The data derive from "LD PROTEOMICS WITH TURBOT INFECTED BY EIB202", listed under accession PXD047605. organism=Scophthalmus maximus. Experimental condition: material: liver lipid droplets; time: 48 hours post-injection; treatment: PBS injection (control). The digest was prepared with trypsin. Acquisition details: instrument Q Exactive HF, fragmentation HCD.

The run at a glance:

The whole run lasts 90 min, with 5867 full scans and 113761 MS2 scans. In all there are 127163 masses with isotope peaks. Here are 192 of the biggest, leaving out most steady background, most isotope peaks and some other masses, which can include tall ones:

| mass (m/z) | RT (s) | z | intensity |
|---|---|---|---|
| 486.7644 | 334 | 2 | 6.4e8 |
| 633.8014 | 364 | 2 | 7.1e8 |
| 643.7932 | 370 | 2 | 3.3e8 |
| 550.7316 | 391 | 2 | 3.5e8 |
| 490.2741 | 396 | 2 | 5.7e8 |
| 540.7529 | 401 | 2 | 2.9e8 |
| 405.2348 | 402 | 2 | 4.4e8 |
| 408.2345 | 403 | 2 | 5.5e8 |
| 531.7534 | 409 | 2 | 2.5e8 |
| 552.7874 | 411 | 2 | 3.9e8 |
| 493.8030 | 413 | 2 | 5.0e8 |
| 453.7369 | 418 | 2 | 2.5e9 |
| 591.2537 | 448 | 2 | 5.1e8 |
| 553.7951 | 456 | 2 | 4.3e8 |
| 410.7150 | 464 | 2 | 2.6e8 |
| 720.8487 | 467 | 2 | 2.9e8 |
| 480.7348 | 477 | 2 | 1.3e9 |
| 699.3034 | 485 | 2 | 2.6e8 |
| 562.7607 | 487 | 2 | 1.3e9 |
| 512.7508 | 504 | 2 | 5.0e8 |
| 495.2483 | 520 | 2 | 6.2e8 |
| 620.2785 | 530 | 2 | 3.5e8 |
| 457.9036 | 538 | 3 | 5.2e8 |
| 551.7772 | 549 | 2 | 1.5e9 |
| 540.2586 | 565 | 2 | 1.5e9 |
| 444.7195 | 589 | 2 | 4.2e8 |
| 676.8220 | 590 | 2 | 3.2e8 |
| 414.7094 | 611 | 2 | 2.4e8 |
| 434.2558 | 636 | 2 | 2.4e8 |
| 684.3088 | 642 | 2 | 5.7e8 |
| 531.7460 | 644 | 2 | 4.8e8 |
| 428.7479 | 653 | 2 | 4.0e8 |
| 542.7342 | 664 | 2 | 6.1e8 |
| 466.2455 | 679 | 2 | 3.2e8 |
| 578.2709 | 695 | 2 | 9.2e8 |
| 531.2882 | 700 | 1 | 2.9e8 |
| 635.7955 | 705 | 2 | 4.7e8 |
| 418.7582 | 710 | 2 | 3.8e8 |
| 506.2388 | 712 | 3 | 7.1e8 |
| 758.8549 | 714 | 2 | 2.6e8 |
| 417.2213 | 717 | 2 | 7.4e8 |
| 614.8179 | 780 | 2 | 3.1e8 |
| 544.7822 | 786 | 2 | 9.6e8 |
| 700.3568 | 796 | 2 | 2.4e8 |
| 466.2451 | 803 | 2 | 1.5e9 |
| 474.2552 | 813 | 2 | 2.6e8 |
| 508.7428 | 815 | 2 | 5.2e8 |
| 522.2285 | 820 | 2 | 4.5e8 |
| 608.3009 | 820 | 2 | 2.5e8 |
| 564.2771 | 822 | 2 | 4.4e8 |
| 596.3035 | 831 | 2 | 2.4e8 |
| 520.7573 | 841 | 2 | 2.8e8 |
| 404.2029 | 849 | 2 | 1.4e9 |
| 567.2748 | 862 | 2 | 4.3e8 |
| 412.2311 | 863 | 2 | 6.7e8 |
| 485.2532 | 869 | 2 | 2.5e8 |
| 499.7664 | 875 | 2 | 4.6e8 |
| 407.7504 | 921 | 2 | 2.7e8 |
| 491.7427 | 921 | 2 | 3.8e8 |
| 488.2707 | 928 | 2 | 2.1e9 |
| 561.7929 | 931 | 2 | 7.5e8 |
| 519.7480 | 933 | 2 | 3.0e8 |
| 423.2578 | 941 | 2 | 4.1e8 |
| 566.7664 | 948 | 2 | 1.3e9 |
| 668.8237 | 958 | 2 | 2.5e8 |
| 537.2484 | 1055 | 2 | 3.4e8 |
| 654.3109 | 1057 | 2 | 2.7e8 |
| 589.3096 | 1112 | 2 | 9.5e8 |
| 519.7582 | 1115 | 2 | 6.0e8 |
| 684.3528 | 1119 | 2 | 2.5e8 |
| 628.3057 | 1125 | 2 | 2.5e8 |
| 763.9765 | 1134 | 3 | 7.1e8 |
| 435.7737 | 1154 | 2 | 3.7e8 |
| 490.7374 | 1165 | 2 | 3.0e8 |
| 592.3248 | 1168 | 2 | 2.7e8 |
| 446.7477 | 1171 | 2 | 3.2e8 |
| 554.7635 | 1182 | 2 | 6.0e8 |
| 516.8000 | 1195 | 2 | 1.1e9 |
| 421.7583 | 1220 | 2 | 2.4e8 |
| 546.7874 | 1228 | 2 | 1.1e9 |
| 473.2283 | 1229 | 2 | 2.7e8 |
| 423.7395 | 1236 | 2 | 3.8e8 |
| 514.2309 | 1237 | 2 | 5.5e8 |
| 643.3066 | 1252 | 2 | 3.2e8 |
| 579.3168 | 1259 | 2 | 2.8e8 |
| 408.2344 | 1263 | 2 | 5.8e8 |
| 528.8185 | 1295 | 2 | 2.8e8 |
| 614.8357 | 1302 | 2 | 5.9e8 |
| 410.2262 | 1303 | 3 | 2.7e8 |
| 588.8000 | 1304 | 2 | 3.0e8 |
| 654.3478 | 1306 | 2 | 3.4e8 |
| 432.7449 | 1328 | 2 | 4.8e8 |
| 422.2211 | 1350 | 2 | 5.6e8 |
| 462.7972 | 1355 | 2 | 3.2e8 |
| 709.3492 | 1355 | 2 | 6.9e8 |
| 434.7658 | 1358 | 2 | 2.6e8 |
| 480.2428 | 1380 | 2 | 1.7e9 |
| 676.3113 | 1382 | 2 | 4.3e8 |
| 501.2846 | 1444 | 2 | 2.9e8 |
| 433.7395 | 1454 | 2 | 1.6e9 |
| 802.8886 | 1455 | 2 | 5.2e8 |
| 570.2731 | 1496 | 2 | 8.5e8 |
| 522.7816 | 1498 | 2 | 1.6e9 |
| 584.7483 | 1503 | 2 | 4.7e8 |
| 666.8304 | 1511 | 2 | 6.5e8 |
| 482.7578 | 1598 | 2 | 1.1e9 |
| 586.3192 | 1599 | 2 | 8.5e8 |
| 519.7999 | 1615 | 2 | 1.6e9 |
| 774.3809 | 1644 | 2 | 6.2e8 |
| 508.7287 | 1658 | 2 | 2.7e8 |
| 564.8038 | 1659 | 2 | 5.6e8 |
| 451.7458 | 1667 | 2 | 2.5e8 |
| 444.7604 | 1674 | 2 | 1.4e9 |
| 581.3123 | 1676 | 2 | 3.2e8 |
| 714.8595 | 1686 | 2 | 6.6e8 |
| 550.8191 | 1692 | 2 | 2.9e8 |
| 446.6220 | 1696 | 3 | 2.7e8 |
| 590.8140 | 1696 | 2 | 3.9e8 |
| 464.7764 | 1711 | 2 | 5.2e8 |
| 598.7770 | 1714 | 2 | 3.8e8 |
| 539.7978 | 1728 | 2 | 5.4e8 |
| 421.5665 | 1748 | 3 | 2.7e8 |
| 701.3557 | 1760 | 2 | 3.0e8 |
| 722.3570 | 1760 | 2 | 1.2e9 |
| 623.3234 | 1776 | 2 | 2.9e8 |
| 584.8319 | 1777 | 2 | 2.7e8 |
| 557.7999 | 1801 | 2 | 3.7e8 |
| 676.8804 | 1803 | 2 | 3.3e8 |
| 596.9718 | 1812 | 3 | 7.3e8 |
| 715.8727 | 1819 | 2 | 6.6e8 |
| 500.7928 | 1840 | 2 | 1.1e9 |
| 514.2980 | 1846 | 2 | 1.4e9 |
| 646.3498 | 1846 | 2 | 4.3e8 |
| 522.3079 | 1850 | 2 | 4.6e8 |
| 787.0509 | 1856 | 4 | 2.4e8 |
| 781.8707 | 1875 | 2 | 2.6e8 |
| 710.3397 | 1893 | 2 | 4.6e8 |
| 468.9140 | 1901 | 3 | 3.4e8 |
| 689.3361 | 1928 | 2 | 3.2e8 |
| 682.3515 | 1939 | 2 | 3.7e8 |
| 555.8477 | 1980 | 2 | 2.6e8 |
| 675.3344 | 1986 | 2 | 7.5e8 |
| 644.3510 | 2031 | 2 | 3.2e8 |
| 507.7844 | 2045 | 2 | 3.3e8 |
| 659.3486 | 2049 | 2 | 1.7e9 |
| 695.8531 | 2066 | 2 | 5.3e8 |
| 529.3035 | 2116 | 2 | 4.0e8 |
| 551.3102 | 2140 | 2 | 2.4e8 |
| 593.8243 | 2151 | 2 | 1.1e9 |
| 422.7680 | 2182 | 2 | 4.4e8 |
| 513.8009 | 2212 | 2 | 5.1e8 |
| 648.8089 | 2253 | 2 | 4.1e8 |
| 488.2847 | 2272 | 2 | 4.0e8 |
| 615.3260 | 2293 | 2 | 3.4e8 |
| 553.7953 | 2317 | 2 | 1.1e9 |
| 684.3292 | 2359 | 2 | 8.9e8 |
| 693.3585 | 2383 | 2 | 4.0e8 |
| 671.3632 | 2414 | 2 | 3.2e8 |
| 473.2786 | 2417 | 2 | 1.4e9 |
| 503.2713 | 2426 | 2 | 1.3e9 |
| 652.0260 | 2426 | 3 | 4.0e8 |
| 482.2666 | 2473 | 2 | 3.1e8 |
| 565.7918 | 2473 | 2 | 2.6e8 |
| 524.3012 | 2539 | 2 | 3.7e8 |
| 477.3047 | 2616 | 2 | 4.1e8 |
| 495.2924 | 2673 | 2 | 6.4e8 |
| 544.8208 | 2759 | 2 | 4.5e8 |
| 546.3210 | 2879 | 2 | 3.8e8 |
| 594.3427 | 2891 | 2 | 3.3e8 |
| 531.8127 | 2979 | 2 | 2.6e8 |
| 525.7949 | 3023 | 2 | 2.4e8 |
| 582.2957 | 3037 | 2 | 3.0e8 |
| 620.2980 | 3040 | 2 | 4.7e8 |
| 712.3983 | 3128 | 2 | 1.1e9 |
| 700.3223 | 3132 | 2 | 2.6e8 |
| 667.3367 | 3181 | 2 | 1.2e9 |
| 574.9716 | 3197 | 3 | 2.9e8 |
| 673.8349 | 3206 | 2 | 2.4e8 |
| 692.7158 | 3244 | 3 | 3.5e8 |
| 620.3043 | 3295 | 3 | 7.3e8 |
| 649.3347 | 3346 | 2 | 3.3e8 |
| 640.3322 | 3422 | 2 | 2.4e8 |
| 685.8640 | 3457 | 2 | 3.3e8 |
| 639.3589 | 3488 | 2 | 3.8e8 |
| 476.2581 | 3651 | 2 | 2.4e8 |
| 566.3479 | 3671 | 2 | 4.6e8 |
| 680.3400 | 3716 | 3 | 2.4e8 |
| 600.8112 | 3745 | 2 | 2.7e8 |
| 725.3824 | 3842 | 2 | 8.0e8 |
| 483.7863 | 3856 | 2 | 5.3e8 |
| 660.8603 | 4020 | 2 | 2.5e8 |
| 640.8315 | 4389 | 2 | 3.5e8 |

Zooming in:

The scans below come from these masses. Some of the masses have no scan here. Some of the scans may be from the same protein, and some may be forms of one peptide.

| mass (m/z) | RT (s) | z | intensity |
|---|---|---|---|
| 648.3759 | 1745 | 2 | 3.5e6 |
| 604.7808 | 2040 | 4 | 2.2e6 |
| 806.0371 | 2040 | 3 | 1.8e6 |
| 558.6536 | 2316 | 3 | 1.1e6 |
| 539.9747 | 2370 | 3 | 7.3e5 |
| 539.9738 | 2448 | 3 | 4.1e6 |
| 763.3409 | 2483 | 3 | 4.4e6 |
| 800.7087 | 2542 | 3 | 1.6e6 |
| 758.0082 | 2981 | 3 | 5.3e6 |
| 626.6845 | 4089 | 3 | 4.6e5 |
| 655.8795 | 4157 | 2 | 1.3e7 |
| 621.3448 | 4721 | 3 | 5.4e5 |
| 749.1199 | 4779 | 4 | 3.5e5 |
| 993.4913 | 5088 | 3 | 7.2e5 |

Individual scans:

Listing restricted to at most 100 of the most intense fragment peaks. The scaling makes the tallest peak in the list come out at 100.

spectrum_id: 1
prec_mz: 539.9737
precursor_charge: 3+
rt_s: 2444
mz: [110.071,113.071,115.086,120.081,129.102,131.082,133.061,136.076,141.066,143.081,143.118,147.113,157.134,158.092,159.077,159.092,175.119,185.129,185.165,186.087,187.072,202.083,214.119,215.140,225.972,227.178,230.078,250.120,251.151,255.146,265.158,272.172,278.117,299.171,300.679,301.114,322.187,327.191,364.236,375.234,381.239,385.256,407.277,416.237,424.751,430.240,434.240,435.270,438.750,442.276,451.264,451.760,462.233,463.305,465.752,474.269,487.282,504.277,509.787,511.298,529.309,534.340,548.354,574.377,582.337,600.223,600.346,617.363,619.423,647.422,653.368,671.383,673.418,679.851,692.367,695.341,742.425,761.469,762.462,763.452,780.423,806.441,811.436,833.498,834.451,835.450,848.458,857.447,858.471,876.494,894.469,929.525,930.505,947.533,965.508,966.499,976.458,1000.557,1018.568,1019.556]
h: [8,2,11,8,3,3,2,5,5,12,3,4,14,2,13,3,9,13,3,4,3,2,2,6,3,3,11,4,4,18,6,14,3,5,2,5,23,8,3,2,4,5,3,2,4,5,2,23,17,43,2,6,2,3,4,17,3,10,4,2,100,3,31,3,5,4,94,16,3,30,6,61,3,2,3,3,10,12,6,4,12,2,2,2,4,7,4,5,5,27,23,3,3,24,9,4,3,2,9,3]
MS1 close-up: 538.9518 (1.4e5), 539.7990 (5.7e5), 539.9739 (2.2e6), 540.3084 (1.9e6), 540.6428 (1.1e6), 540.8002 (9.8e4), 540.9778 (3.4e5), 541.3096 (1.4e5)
Interpretation: ALHILVNN[Deamidated]AAASGLPR
Probability: 0.98
Protein: Retinol dehydrogenase 11 (All-trans/9-cis/11-cis) (SMAX5B_014038, A0A2U9BHH7)
Ions assigned: imm H 110.071; AA-CO internal 115.086; AS-CO internal 131.082; AS-H2O internal 141.066; AA internal 143.081; a2 157.134; y1-NH3 158.092; AS internal 159.077; y1 175.119; b2 185.129; N[Deamidated]A internal 187.072; NN[Deamidated]-CO internal 202.083; VN internal 214.119; NN[Deamidated] internal 230.078; LH internal 251.151; y2-NH3 255.146; y5^2 265.158; y2 272.172; y6^2 300.679; NN[Deamidated]A internal 301.114; b3 322.187; y7-H2O^2 327.191; LHI internal 364.236; b7^2 381.239; y3 385.256; a4 407.277; b8-NH3^2 430.240; b4 435.270; b8^2 438.750; y4 442.276; HILV internal 463.305; b9-NH3^2 465.752; b9^2 474.269; b10^2 509.787; y5-H2O 511.298; y5 529.309; b5 548.354; y6-H2O 582.337; y6 600.346; b6 647.422; y7-H2O 653.368; y7 671.383; y8 742.425; b7 761.469; y9 857.447; b8 876.494; b9-H2O 929.525; b9-NH3 930.505; b9 947.533; b10-H2O 1000.557; b10 1018.568

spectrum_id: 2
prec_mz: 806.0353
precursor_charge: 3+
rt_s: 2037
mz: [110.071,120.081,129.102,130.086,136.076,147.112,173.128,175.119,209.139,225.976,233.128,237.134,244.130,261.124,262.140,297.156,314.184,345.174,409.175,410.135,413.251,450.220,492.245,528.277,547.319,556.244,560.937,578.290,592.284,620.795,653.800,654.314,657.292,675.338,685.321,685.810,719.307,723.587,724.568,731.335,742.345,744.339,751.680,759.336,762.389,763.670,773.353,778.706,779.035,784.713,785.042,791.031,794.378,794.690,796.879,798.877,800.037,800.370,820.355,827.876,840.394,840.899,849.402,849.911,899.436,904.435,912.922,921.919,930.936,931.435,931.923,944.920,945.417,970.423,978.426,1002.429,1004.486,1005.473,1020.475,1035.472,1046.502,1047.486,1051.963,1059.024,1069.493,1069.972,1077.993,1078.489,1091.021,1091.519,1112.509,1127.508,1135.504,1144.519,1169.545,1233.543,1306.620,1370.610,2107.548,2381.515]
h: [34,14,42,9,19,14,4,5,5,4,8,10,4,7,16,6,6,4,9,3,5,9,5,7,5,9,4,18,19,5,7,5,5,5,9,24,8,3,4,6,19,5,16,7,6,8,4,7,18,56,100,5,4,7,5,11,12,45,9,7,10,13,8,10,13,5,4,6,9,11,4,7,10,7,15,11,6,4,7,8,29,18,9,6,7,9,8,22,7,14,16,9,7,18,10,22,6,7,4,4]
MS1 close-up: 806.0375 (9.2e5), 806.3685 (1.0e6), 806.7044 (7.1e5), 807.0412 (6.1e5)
Interpretation: KGQVDFSHFHGENLTYFM[Oxidation]DK
Probability: 0.90
Protein: Retinol dehydrogenase 11 (All-trans/9-cis/11-cis) (SMAX5B_014038, A0A2U9BHH7)
Ions assigned: imm H 110.071; imm F 120.081; y1-H2O 129.102; y1-NH3 130.086; imm Y 136.076; y1 147.112; y2-H2O 244.130; y2 262.140; b3-NH3 297.156; b3 314.184; y3-CH4SO 345.174; y3 409.175; FM[Oxidation]D internal 410.135; b4 413.251; b8^2 450.220; y4-CH4SO 492.245; b5 528.277; y4 556.244; b10^2 592.284; b11^2 620.795; b6 675.338; b12^2 685.321; y11^2 685.810; y5 719.307; b13^2 742.345; y12^2 759.336; b7 762.389; b14^2 798.877; prec-H2O^3 800.037; prec-NH3^3 800.370; y6 820.355; y13^2 827.876; b15-H2O^2 840.394; b15-NH3^2 840.899; b15^2 849.402; b15^2 M+1 849.911; b8 899.436; y15-CH4SO^2 912.922; b16-H2O^2 921.919; b16^2 930.936; b16^2 M+1 931.435; y15^2 944.920; y15^2 M+1 945.417; y16^2 1002.429; b17^2 1004.486; b9 1046.502; y8 1047.486; y17^2 1051.963; b18-NH3^2 1069.493; b18^2 1077.993; y19-CH4SO^2 1112.509; b19^2 1135.504; y19^2 1144.519; y10-CH4SO 1169.545; y10 1233.543; y11 1370.610

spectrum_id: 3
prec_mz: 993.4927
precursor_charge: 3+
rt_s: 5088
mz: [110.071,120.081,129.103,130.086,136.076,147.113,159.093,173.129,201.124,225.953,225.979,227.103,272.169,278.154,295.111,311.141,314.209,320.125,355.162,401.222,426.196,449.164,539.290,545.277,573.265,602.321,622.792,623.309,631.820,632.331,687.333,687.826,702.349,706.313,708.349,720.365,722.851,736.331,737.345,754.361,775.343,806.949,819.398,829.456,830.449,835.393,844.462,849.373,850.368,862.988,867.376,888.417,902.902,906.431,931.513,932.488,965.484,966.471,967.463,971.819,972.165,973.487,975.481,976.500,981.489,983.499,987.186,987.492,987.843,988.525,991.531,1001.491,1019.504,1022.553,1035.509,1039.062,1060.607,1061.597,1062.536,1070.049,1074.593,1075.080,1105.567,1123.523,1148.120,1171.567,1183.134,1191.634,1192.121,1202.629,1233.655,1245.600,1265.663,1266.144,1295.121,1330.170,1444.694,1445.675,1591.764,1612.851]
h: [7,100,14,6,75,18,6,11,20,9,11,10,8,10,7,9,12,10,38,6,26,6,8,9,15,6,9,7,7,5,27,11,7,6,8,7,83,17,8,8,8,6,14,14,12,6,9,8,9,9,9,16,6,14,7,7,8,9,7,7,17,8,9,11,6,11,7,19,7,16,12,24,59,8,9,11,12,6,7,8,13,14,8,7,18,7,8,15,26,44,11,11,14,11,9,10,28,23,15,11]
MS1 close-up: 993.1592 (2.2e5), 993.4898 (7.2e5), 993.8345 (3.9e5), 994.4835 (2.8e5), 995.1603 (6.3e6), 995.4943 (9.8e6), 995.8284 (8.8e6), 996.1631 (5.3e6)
Interpretation: DGFEM[Oxidation]SFATNHLGPFHLTNLLLDLMK via the M+1 peak
Probability: 0.99
Protein: Retinol dehydrogenase 11 (All-trans/9-cis/11-cis) (SMAX5B_014038, A0A2U9BHH7)
Ions assigned: imm H 110.071; imm F 120.081; y1-H2O 129.103; y1-NH3 130.086; y1 147.113; y2 278.154; b3 320.125; b4 449.164; y5-NH3 602.321; y15^2 862.988; b16^2 902.902; y16^2 931.513; prec-CH4SO^3 971.819; prec-NH3^3 987.492; y17^2 988.525; y18^2 1039.062; y9 1060.607; y19^2 1074.593; b20^2 1123.523; y20^2 1148.120; b21-NH3^2 1171.567; y21-NH3^2 1183.134; y21^2 1191.634

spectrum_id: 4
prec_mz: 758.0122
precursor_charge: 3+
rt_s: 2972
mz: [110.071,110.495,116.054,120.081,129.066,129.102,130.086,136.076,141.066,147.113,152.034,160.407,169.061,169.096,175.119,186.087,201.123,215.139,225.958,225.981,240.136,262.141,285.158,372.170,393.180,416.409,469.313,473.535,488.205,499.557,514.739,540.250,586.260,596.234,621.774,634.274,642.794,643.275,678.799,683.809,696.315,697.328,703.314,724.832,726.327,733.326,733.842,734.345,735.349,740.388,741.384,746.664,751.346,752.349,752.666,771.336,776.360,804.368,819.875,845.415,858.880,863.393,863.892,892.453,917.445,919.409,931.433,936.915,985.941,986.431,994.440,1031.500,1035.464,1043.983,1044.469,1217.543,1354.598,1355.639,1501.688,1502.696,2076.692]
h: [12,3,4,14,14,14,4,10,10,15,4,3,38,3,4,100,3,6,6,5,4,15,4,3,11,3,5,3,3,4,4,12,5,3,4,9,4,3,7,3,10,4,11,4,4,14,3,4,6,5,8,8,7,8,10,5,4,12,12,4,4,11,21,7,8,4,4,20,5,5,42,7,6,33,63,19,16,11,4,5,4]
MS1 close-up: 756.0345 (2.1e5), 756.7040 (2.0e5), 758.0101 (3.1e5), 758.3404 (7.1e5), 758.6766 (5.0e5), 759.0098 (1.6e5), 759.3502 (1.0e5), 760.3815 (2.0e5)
Interpretation: GQVDFSHFHGENLTYFMDK
Probability: 0.99
Protein: Retinol dehydrogenase 11 (All-trans/9-cis/11-cis) (SMAX5B_014038, A0A2U9BHH7)
Ions assigned: imm H 110.071; imm F 120.081; y1-H2O 129.102; y1-NH3 130.086; imm Y 136.076; y1 147.113; b2-NH3 169.061; b2 186.087; LT internal 215.139; y2 262.141; b3 285.158; FSH internal 372.170; y3 393.180; y4 540.250; b6 634.274; y17^3 696.315; y5 703.314; b13-NH3^2 726.327; y12^2 751.346; b7 771.336; b14-H2O^2 776.360; y6 804.368; y13^2 819.875; y14^2 863.393; y14^2 M+1 863.892; y7 917.445; b16-H2O^2 931.433; y15^2 936.915; y16-NH3^2 985.941; y16^2 994.440; y8 1031.500; y17-NH3^2 1035.464; y17^2 1043.983; y10 1217.543; y11 1354.598; y12 1501.688; y12 M+1 1502.696

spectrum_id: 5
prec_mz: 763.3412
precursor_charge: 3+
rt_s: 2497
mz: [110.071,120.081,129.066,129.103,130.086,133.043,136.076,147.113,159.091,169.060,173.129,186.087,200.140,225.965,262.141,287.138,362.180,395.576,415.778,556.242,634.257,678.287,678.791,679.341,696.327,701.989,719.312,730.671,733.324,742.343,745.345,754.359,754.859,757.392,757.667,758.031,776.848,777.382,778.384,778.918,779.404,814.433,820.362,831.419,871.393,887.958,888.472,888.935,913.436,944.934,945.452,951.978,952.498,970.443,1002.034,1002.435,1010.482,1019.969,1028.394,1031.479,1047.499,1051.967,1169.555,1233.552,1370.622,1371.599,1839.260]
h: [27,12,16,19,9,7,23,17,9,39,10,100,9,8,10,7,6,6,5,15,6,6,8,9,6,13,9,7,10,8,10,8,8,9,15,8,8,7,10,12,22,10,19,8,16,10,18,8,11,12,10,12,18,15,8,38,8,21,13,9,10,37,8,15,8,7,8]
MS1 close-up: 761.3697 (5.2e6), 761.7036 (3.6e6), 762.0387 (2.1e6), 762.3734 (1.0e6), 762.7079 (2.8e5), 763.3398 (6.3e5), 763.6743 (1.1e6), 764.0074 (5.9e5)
Relative to scan 4, this peptide measures about 15.99 Da heavier. The peaks in common include scan 4's b2, y1 and y2. Moved by the same mass: scan 4's y4 to 556.242, y5 to 719.312, y6 to 820.362, y8 to 1047.499, y10 to 1233.552.
Interpretation: GQVDFSHFHGENLTYFM[Oxidation]DK
Probability: 0.99
Protein: Retinol dehydrogenase 11 (All-trans/9-cis/11-cis) (SMAX5B_014038, A0A2U9BHH7)
Ions assigned: imm H 110.071; imm F 120.081; y1-H2O 129.103; y1-NH3 130.086; imm Y 136.076; y1 147.113; b2-NH3 169.060; b2 186.087; y2 262.141; y4 556.242; b12^2 678.287; b12^2 M+1 678.791; y5 719.312; prec-NH3^3 757.667; b14-NH3^2 776.848; y6 820.362; y14^2 871.393; y15^2 944.934; y16-CH4SO^2 970.443; y16^2 1002.435; y17-CH4SO^2 1019.969; y8 1047.499; y17^2 1051.967; y10-CH4SO 1169.555; y10 1233.552; y11 1370.622

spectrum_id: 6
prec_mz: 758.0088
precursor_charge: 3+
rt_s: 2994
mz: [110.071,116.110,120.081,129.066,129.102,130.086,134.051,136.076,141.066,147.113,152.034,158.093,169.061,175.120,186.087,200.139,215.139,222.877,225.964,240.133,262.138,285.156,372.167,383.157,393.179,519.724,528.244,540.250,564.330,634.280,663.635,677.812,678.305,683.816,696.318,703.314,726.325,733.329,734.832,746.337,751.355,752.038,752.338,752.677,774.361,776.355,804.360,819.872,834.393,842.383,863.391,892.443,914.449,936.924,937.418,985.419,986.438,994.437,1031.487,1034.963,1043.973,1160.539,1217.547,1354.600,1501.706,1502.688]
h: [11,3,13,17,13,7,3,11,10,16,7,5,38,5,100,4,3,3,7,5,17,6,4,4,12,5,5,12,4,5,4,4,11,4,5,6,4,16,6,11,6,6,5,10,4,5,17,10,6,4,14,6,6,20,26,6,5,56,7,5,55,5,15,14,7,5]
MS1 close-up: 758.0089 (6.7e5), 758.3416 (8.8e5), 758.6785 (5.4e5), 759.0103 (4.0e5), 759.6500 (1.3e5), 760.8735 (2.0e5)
Same precursor as scan 4 and at about the same time. Recurring here: scan 4's y12, y12^2, y13^2, y14^2, y15^2, y16^2, y17^2 and y17^3.
Interpretation: GQVDFSHFHGENLTYFMDK
Probability: 0.99
Protein: Retinol dehydrogenase 11 (All-trans/9-cis/11-cis) (SMAX5B_014038, A0A2U9BHH7)
Ions assigned: imm H 110.071; imm F 120.081; y1-H2O 129.102; y1-NH3 130.086; imm Y 136.076; y1 147.113; a2 158.093; b2-NH3 169.061; b2 186.087; LT internal 215.139; y2 262.138; b3 285.156; FSH internal 372.167; b4-NH3 383.157; y3 393.179; b9-NH3^2 519.724; b9^2 528.244; y4 540.250; b6 634.280; y11^2 677.812; b12^2 678.305; y17^3 696.318; y5 703.314; b13-NH3^2 726.325; b13^2 734.832; y12^2 751.355; prec-NH3^3 752.338; prec-NH3^3 M+1 752.677; b14-H2O^2 776.355; y6 804.360; y13^2 819.872; y14^2 863.391; y15^2 936.924; y15^2 M+1 937.418; y16-H2O^2 985.419; y16^2 994.437; y8 1031.487; y17-H2O^2 1034.963; y17^2 1043.973; y9 1160.539; y10 1217.547; y11 1354.600; y12 1501.706

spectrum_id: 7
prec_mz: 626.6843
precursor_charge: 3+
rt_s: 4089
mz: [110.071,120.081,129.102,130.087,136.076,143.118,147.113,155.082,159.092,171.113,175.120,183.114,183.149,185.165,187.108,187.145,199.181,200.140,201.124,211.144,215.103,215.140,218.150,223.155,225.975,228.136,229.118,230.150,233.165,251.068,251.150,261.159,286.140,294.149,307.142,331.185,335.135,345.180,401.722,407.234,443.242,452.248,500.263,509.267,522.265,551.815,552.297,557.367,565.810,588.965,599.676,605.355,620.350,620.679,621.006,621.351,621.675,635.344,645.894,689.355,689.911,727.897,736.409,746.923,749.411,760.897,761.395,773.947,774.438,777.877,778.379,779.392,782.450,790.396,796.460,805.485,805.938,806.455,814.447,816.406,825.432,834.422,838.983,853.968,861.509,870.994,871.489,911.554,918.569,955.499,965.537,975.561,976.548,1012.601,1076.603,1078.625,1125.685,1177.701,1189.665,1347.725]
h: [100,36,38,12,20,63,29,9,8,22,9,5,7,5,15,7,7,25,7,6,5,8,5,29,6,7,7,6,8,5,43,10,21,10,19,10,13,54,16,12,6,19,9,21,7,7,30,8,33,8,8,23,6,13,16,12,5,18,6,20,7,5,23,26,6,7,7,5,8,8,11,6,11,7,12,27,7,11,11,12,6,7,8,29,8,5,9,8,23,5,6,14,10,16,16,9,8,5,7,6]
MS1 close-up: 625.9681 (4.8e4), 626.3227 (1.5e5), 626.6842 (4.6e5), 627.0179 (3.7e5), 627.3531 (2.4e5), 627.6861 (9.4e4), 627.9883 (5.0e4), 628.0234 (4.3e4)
Interpretation: HLGPFHLTNLLLDLM[Oxidation]K
Probability: 0.99
Protein: Retinol dehydrogenase 11 (All-trans/9-cis/11-cis) (SMAX5B_014038, A0A2U9BHH7)
Ions assigned: imm H 110.071; imm F 120.081; y1-H2O 129.102; y1-NH3 130.087; LG-CO internal 143.118; y1 147.113; GP internal 155.082; LG internal 171.113; LT-CO internal 187.145; NL-CO internal 200.140; LD-CO internal 201.124; LT internal 215.140; a2 223.155; NL internal 228.136; LD internal 229.118; y2-CH4SO 230.150; b2 251.150; y2 294.149; b6^2 345.180; b7^2 401.722; y3 407.234; b8-H2O^2 443.242; b8^2 452.248; b9-H2O^2 500.263; b9^2 509.267; y4 522.265; b5 552.297; b10^2 565.810; prec-H2O^3 620.679; prec-NH3^3 621.006; y5 635.344; b6 689.355; b13-NH3^2 727.897; b13^2 736.409; y14-CH4SO^2 782.450; y14-NH3^2 805.938; y14^2 814.447; y7 861.509; y15^2 870.994; y15^2 M+1 871.489; y8-CH4SO 911.554; y8 975.561; y9-CH4SO 1012.601; y9 1076.603; y10-CH4SO 1125.685

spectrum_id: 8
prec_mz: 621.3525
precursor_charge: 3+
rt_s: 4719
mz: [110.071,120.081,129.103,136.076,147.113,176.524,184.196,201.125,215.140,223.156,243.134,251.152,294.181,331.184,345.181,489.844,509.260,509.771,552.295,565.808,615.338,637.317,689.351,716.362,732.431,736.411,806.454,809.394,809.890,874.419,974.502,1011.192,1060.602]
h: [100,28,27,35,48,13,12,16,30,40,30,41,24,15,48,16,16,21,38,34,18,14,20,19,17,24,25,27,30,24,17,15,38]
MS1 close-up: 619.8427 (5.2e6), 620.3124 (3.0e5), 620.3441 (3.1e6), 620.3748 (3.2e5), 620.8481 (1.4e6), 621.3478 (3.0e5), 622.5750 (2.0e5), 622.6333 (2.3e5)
Relative to scan 7, this peptide measures about 16.00 Da lighter. Recurring here: that scan's b2, b5, b6, b6^2, b9^2, b10^2, b13^2 and y1. Moved by the same mass, divided by the ion's charge: that scan's y9 to 1060.602, y14^2 to 806.454.
Interpretation: HLGPFHLTNLLLDLMK
Probability: 0.99
Protein: Retinol dehydrogenase 11 (All-trans/9-cis/11-cis) (SMAX5B_014038, A0A2U9BHH7)
Ions assigned: imm H 110.071; imm F 120.081; y1-H2O 129.103; y1 147.113; LT internal 215.140; a2 223.156; b2 251.152; b6^2 345.181; b9^2 509.260; b5 552.295; b10^2 565.808; prec-H2O^3 615.338; b6 689.351; y6 732.431; b13^2 736.411; y14^2 806.454; y9 1060.602

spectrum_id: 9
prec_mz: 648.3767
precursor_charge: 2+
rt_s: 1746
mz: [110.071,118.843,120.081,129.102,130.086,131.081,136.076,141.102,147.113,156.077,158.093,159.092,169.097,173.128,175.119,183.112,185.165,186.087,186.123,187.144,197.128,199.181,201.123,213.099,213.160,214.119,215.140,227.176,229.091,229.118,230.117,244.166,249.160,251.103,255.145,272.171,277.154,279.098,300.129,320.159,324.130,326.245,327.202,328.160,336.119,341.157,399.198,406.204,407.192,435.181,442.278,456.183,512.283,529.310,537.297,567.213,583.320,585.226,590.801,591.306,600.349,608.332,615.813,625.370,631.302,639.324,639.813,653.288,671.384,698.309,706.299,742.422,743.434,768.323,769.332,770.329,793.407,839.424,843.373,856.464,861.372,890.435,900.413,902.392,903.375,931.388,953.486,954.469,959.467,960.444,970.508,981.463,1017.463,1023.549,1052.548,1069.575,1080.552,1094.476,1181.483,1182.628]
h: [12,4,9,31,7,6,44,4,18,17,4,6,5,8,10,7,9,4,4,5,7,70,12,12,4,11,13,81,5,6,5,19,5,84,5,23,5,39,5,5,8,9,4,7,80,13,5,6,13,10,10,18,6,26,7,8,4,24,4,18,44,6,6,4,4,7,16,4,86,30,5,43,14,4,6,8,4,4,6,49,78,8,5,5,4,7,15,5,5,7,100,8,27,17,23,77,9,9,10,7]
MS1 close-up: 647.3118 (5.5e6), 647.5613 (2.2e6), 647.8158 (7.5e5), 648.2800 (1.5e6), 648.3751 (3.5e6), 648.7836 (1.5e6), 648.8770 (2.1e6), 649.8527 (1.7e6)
Relative to scan 1, the neutral mass is about 322.16 Da lighter. The peaks in common include scan 1's y1, y2, y4, y5, y6, y7 and y8. Moved by the same mass: scan 1's b9 to 625.370 (b6 here).
Interpretation: ILVNNAAASGLPR
Probability: 0.99
Protein: Retinol dehydrogenase 11 (All-trans/9-cis/11-cis) (SMAX5B_014038, A0A2U9BHH7)
Ions assigned: y1-NH3 158.093; y1 175.119; LV-CO internal 185.165; NA internal 186.087; VN-CO internal 186.123; a2 199.181; LV internal 213.160; VN internal 214.119; b2 227.176; NN internal 229.091; y2-NH3 255.145; y2 272.171; NNA internal 300.129; b3 326.245; LVN internal 327.202; VNN internal 328.160; VNNA internal 399.198; y4 442.278; y5-NH3 512.283; y5 529.310; y6-NH3 583.320; y6 600.349; b6 625.370; y7 671.384; y8 742.422; y9 856.464; y10-NH3 953.486; y10 970.508; y11-NH3 1052.548; y11 1069.575

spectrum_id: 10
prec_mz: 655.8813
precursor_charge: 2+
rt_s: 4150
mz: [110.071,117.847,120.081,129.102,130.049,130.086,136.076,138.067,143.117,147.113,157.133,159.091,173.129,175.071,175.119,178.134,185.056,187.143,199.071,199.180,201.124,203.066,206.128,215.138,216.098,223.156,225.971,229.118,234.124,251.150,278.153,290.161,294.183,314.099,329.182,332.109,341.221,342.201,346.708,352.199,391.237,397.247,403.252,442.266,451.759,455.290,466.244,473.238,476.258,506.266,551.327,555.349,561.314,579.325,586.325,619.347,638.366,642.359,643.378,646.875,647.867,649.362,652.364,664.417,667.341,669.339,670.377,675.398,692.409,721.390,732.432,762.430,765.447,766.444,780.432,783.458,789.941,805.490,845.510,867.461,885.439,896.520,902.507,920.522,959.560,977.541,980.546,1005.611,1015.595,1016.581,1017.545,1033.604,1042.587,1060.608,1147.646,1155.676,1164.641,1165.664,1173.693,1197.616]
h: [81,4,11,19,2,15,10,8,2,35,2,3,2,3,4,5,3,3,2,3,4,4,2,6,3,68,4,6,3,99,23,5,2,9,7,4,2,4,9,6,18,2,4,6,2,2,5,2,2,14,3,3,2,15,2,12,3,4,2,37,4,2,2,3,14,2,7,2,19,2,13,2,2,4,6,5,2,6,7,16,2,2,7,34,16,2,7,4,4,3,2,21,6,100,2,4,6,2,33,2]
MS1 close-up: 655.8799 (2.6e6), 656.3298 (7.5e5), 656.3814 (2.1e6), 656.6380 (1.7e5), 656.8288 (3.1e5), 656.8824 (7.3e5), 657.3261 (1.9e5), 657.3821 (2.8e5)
Relative to scan 8, the neutral mass is about 551.29 Da lighter. Recurring here: scan 8's b2, y1, y6 and y9.
Interpretation: HLTNLLLDLMK
Probability: 0.99
Protein: Retinol dehydrogenase 11 (All-trans/9-cis/11-cis) (SMAX5B_014038, A0A2U9BHH7)
Ions assigned: imm H 110.071; y1-H2O 129.102; y1-NH3 130.086; y1 147.113; LT-CO internal 187.143; LD-CO internal 201.124; LT internal 215.138; TN internal 216.098; a2 223.156; LD internal 229.118; b2 251.150; y2 278.153; LTN internal 329.182; NLL internal 341.221; LLD internal 342.201; b6^2 346.708; b3 352.199; y3 391.237; b7^2 403.252; LTNL internal 442.266; b8-H2O^2 451.759; LLLD internal 455.290; b4 466.244; y4 506.266; a5 551.327; b5-H2O 561.314; b5 579.325; y5 619.347; prec-H2O^2 646.875; a6 664.417; b6 692.409; y6 732.432; b7 805.490; y7 845.510; b8-H2O 902.507; b8 920.522; y8 959.560; a9 1005.611; b9-H2O 1015.595; b9-NH3 1016.581; b9 1033.604; y9-H2O 1042.587; y9 1060.608; y10-H2O 1155.676; b10 1164.641; y10 1173.693

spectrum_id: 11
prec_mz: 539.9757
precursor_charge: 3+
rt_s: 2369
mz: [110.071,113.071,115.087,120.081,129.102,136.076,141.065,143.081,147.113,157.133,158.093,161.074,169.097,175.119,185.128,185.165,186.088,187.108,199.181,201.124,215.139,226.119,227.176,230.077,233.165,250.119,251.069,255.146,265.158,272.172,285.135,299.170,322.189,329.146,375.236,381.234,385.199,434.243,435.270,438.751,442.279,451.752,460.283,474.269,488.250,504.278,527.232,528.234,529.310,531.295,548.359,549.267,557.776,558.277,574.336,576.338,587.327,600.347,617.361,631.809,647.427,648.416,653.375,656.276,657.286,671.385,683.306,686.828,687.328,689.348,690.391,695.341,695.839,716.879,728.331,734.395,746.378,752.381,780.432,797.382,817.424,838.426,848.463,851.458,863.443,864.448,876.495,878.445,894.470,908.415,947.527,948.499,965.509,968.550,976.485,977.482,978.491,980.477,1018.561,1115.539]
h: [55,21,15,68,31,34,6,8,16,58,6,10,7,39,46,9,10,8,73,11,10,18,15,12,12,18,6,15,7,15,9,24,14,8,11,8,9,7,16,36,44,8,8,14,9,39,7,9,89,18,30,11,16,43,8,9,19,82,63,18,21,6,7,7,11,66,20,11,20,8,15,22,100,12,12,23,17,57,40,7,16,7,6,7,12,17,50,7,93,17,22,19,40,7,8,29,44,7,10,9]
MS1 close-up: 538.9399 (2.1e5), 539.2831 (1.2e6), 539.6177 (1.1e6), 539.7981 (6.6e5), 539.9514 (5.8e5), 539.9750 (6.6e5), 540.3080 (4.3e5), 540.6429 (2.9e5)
The same precursor as scan 1. Shared peaks include scan 1's b10, y1, y2, y4, y5, y5^2, y6 and y7.
Interpretation: ALHILVNN[Deamidated]AAASGLPR
Probability: 0.75
Other candidates: ALHILVN[Deamidated]NAAASGLPR - 0.20
The fragments leave the site open.
Protein: Retinol dehydrogenase 11 (All-trans/9-cis/11-cis) (SMAX5B_014038, A0A2U9BHH7)
Ions assigned for the first candidate: imm H 110.071; a2 157.133; y1-NH3 158.093; y1 175.119; b2 185.128; y2-NH3 255.146; y5^2 265.158; y2 272.172; b3 322.189; VNN[Deamidated] internal 329.146; b7^2 381.234; b4 435.270; b8^2 438.751; y4 442.279; b9^2 474.269; y5 529.310; b5 548.359; y6 600.347; b6 647.427; y7-H2O 653.375; y7 671.385; b8 876.495; b9 947.527; b10 1018.561

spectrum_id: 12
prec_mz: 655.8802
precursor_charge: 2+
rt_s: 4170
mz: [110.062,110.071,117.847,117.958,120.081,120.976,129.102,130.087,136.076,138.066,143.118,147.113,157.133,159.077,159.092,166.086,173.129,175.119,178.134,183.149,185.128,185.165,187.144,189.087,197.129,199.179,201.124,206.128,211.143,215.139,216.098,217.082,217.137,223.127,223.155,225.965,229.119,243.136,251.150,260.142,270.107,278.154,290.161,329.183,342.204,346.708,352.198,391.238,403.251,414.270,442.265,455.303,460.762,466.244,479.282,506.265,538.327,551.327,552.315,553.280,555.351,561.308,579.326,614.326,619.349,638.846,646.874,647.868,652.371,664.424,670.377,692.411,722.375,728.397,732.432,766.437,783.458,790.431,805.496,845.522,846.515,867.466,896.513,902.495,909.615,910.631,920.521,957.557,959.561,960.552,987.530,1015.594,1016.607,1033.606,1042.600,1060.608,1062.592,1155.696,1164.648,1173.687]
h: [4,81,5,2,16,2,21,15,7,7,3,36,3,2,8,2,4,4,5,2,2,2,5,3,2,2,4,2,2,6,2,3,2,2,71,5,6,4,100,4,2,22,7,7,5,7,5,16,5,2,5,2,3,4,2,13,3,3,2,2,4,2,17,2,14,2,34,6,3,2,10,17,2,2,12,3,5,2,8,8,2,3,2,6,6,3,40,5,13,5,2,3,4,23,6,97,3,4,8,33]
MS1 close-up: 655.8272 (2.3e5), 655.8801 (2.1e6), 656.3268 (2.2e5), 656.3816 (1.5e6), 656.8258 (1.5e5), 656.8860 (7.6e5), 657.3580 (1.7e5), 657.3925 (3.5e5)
Same precursor as scan 10 and at about the same time. Recurring here: scan 10's y3, y4, y5, y6, y7, y8, y9 and y10.
Interpretation: HLTNLLLDLMK
Probability: 0.99
Protein: Retinol dehydrogenase 11 (All-trans/9-cis/11-cis) (SMAX5B_014038, A0A2U9BHH7)
Ions assigned: imm H 110.071; y1-H2O 129.102; y1-NH3 130.087; y1 147.113; LT-CO internal 187.144; LT-H2O internal 197.129; LD-CO internal 201.124; LT internal 215.139; TN internal 216.098; a2 223.155; LD internal 229.119; b2 251.150; y2-H2O 260.142; y2 278.154; LTN internal 329.183; LLD internal 342.204; b6^2 346.708; b3 352.198; y3 391.238; b7^2 403.251; LTNL internal 442.265; b8^2 460.762; b4 466.244; y4 506.265; a5 551.327; b5 579.326; y5 619.349; prec-H2O^2 646.874; b6 692.411; y6 732.432; b7 805.496; y7 845.522; b8 920.521; y8 959.561; b9-H2O 1015.594; b9 1033.606; y9-H2O 1042.600; y9 1060.608; b10 1164.648; y10 1173.687

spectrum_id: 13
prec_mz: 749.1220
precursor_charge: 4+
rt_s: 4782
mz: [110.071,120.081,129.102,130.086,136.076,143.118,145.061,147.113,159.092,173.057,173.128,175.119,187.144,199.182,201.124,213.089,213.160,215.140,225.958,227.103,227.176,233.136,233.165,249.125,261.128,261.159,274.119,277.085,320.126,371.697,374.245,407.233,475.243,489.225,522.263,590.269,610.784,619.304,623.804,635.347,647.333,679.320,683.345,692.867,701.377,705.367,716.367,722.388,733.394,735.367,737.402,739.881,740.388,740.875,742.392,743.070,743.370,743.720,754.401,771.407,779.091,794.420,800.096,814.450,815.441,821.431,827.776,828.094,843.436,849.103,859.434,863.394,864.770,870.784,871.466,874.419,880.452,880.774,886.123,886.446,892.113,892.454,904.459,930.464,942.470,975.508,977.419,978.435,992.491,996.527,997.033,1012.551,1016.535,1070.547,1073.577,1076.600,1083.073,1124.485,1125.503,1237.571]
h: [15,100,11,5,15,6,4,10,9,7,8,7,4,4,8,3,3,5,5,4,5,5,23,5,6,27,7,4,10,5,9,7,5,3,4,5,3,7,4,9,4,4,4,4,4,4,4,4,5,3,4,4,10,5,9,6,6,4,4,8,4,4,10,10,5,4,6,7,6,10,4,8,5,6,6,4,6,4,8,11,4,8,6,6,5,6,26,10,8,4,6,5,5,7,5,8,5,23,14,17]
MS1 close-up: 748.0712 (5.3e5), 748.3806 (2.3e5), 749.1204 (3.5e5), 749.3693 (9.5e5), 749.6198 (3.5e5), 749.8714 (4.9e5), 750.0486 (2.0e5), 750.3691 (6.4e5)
Relative to scan 7, this peptide measures about 1115.43 Da heavier. The peaks in common include scan 7's y1, y3, y4, y5, y9 and y14^2.
Interpretation: DGFEM[Oxidation]SFATNHLGPFHLTNLLLDLM[Oxidation]K
Probability: 0.90
Protein: Retinol dehydrogenase 11 (All-trans/9-cis/11-cis) (SMAX5B_014038, A0A2U9BHH7)
Ions assigned: imm H 110.071; imm F 120.081; y1-H2O 129.102; y1-NH3 130.086; a2 145.061; y1 147.113; b2 173.057; b3 320.126; y3 407.233; y4 522.263; y5 635.347; y12^2 737.402; y21^3 800.096; y14^2 814.450; y22^3 849.103; y23^3 892.113; y23^3 M+1 892.454; y17^2 996.527; y17^2 M+1 997.033; y19-H2O^2 1073.577; y9 1076.600

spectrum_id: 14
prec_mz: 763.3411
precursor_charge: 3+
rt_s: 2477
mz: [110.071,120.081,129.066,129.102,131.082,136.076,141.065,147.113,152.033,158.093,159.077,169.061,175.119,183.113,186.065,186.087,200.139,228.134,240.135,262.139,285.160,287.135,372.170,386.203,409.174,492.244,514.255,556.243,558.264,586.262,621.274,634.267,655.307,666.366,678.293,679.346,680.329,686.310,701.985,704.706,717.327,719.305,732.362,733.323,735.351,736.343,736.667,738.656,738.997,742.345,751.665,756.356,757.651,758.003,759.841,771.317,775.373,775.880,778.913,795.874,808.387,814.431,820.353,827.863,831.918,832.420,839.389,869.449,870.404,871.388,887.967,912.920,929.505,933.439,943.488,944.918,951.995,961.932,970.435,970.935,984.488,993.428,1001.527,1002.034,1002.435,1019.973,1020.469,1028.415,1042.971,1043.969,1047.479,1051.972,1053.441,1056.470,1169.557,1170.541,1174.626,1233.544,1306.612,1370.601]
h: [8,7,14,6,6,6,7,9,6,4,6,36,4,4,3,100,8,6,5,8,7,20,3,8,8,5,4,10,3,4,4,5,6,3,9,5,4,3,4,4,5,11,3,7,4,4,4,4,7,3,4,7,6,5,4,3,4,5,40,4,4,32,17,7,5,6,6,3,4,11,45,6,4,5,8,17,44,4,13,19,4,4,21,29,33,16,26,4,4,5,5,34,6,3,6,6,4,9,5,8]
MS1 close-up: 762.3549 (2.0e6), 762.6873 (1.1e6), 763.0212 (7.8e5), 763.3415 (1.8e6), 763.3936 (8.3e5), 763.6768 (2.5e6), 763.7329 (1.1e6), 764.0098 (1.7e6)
The same precursor as scan 5 and at about the same time. Shared peaks include scan 5's y6, y8, y10, y11, y14^2, y15^2, y16^2 and y17^2.
Interpretation: GQVDFSHFHGENLTYFM[Oxidation]DK
Probability: 0.99
Protein: Retinol dehydrogenase 11 (All-trans/9-cis/11-cis) (SMAX5B_014038, A0A2U9BHH7)
Ions assigned: imm H 110.071; imm F 120.081; y1-H2O 129.102; imm Y 136.076; y1 147.113; a2 158.093; b2-NH3 169.061; b2 186.087; y2 262.139; b3 285.160; y3 409.174; y4-CH4SO 492.244; y4 556.243; b11^2 621.274; y5-CH4SO 655.307; b12^2 678.293; y5 719.305; y6-CH4SO 756.356; y13-CH4SO^2 795.874; y6 820.353; y13^2 827.863; y14-CH4SO^2 839.389; y14^2 871.388; y15-CH4SO^2 912.920; y7 933.439; y15^2 944.918; y16-CH4SO^2 970.435; y16-CH4SO^2 M+1 970.935; y16-H2O^2 993.428; y16^2 1002.435; y17-CH4SO^2 1019.973; y17-CH4SO^2 M+1 1020.469; y17-H2O^2 1042.971; y8 1047.479; y17^2 1051.972; y10 1233.544; y11-CH4SO 1306.612; y11 1370.601

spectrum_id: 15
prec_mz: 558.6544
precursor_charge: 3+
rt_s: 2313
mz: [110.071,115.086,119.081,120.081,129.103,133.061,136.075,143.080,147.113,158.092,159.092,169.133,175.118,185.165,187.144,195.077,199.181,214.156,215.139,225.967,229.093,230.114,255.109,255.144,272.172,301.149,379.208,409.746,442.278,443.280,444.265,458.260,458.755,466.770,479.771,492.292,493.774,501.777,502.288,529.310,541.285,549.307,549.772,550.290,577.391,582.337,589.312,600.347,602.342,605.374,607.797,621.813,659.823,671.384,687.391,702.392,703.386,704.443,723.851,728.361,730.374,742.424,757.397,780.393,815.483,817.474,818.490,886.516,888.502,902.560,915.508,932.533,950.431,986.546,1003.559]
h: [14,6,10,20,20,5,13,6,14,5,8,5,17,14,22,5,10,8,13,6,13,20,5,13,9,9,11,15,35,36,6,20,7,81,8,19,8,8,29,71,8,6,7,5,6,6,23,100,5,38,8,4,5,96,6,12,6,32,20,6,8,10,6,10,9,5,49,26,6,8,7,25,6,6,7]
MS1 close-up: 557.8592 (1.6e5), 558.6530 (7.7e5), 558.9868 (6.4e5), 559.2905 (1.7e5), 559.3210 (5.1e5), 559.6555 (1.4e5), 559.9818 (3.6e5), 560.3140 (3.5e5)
Interpretation: ALH[Carbamidomethyl]ILVNNAAASGLPR
Probability: 0.45
Other candidates: [Carbamidomethyl]-ALHILVNNAAASGLPR - 0.25; another sequence or form - 0.30
The fragments leave the site open.
Protein: Retinol dehydrogenase 11 (All-trans/9-cis/11-cis) (SMAX5B_014038, A0A2U9BHH7), if the peptide is right
Ions assigned for the first candidate: imm H 110.071; AA-CO internal 115.086; AA internal 143.080; y1-NH3 158.092; y1 175.118; NN internal 229.093; AAS internal 230.114; y2-NH3 255.144; y2 272.172; AAAS internal 301.149; b3 379.208; b7^2 409.746; y4 442.278; b8-NH3^2 458.260; b8^2 466.770; b4 492.292; b9-NH3^2 493.774; b9^2 502.288; y5 529.310; y6-H2O 582.337; y6 600.347; b5 605.374; y7 671.384; b6 704.443; y8 742.424; b7 818.490; b8-NH3 915.508; b8 932.533; b9-NH3 986.546; b9 1003.559

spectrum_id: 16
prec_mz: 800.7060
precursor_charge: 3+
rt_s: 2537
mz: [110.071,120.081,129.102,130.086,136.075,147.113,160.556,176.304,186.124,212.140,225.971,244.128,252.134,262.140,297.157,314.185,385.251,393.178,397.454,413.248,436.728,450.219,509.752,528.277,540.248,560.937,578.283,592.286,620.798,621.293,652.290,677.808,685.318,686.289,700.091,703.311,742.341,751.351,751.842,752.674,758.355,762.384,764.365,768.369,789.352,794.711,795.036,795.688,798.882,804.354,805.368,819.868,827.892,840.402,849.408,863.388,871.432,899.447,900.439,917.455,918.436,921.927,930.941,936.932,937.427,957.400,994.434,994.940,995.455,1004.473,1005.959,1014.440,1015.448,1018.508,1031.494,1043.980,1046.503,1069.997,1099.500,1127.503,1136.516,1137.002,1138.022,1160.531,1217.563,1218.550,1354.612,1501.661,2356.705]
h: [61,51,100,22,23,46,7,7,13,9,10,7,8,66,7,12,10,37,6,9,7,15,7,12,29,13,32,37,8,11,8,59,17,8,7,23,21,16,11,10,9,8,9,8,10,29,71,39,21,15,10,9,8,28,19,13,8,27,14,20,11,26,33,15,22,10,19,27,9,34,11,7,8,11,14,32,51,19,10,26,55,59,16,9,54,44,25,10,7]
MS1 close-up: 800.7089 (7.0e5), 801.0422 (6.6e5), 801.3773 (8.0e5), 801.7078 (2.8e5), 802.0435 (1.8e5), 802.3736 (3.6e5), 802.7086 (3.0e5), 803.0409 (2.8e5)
Against scan 2, the neutral mass is about 15.99 Da lighter. The peaks in common include that scan's b12^2, b13^2, b14^2, b15^2, b16^2, b17^2, y1 and y2. Moved by the same mass, divided by the ion's charge: that scan's b18^2 to 1069.997, b19^2 to 1127.503, y3 to 393.178, y4 to 540.248, y5 to 703.311.
Interpretation: KGQVDFSHFHGENLTYFMDK
Probability: 0.99
Protein: Retinol dehydrogenase 11 (All-trans/9-cis/11-cis) (SMAX5B_014038, A0A2U9BHH7)
Ions assigned: imm H 110.071; imm F 120.081; y1-H2O 129.102; y1-NH3 130.086; imm Y 136.075; y1 147.113; b2 186.124; y2-H2O 244.128; y2 262.140; b3-NH3 297.157; b3 314.185; y3 393.178; b4 413.248; b8^2 450.219; b5 528.277; y4 540.248; b10^2 592.286; b11^2 620.798; y11^2 677.808; b12^2 685.318; y5-NH3 686.289; y5 703.311; b13^2 742.341; y12^2 751.351; b7 762.384; prec-H2O^3 794.711; prec-NH3^3 795.036; b14^2 798.882; y6 804.354; y13^2 819.868; b15-H2O^2 840.402; b15^2 849.408; y14^2 863.388; b8 899.447; y7 917.455; b16-H2O^2 921.927; b16^2 930.941; y15^2 936.932; y15^2 M+1 937.427; y16^2 994.434; y16^2 M+1 994.940; b17-H2O^2 995.455; b17^2 1004.473; a9 1018.508; y8 1031.494; y17^2 1043.980; b9 1046.503; b18^2 1069.997; y18-NH3^2 1099.500; b19^2 1127.503; y19^2 1136.516; y9 1160.531; y10 1217.563; y11 1354.612; y12 1501.661

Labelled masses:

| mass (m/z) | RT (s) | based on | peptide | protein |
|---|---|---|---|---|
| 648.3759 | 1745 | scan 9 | ILVNNAAASGLPR | Retinol dehydrogenase 11 (All-trans/9-cis/11-cis) (A0A2U9BHH7) |
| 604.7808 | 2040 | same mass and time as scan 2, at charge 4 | KGQVDFSHFHGENLTYFM[Oxidation]DK | Retinol dehydrogenase 11 (All-trans/9-cis/11-cis) (A0A2U9BHH7) |
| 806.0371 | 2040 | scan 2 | KGQVDFSHFHGENLTYFM[Oxidation]DK | Retinol dehydrogenase 11 (All-trans/9-cis/11-cis) (A0A2U9BHH7) |
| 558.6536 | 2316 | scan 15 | ALH[Carbamidomethyl]ILVNNAAASGLPR (only a guess) | Retinol dehydrogenase 11 (All-trans/9-cis/11-cis) (A0A2U9BHH7), if the peptide is right |
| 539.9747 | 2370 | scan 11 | ALHILVNN[Deamidated]AAASGLPR (site uncertain) | Retinol dehydrogenase 11 (All-trans/9-cis/11-cis) (A0A2U9BHH7) |
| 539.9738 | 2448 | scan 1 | ALHILVNN[Deamidated]AAASGLPR | Retinol dehydrogenase 11 (All-trans/9-cis/11-cis) (A0A2U9BHH7) |
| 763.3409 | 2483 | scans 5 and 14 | GQVDFSHFHGENLTYFM[Oxidation]DK | Retinol dehydrogenase 11 (All-trans/9-cis/11-cis) (A0A2U9BHH7) |
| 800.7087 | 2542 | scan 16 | KGQVDFSHFHGENLTYFMDK | Retinol dehydrogenase 11 (All-trans/9-cis/11-cis) (A0A2U9BHH7) |
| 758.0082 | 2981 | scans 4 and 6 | GQVDFSHFHGENLTYFMDK | Retinol dehydrogenase 11 (All-trans/9-cis/11-cis) (A0A2U9BHH7) |
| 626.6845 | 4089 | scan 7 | HLGPFHLTNLLLDLM[Oxidation]K | Retinol dehydrogenase 11 (All-trans/9-cis/11-cis) (A0A2U9BHH7) |
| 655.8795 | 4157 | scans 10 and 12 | HLTNLLLDLMK | Retinol dehydrogenase 11 (All-trans/9-cis/11-cis) (A0A2U9BHH7) |
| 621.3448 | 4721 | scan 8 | HLGPFHLTNLLLDLMK | Retinol dehydrogenase 11 (All-trans/9-cis/11-cis) (A0A2U9BHH7) |
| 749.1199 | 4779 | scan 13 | DGFEM[Oxidation]SFATNHLGPFHLTNLLLDLM[Oxidation]K | Retinol dehydrogenase 11 (All-trans/9-cis/11-cis) (A0A2U9BHH7) |
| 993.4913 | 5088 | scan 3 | DGFEM[Oxidation]SFATNHLGPFHLTNLLLDLMK via the M+1 peak | Retinol dehydrogenase 11 (All-trans/9-cis/11-cis) (A0A2U9BHH7) |

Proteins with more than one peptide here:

- Scans 1, 2, 3, 4, 5, 6, 7, 8, 9, 10, 11, 12, 13, 14 and 16: 7 peptides of Retinol dehydrogenase 11 (All-trans/9-cis/11-cis) (SMAX5B_014038, A0A2U9BHH7). These scans cover residues 121-136, 141-166 and 183-202 of its 321 residues. Scan 15 may belong here too.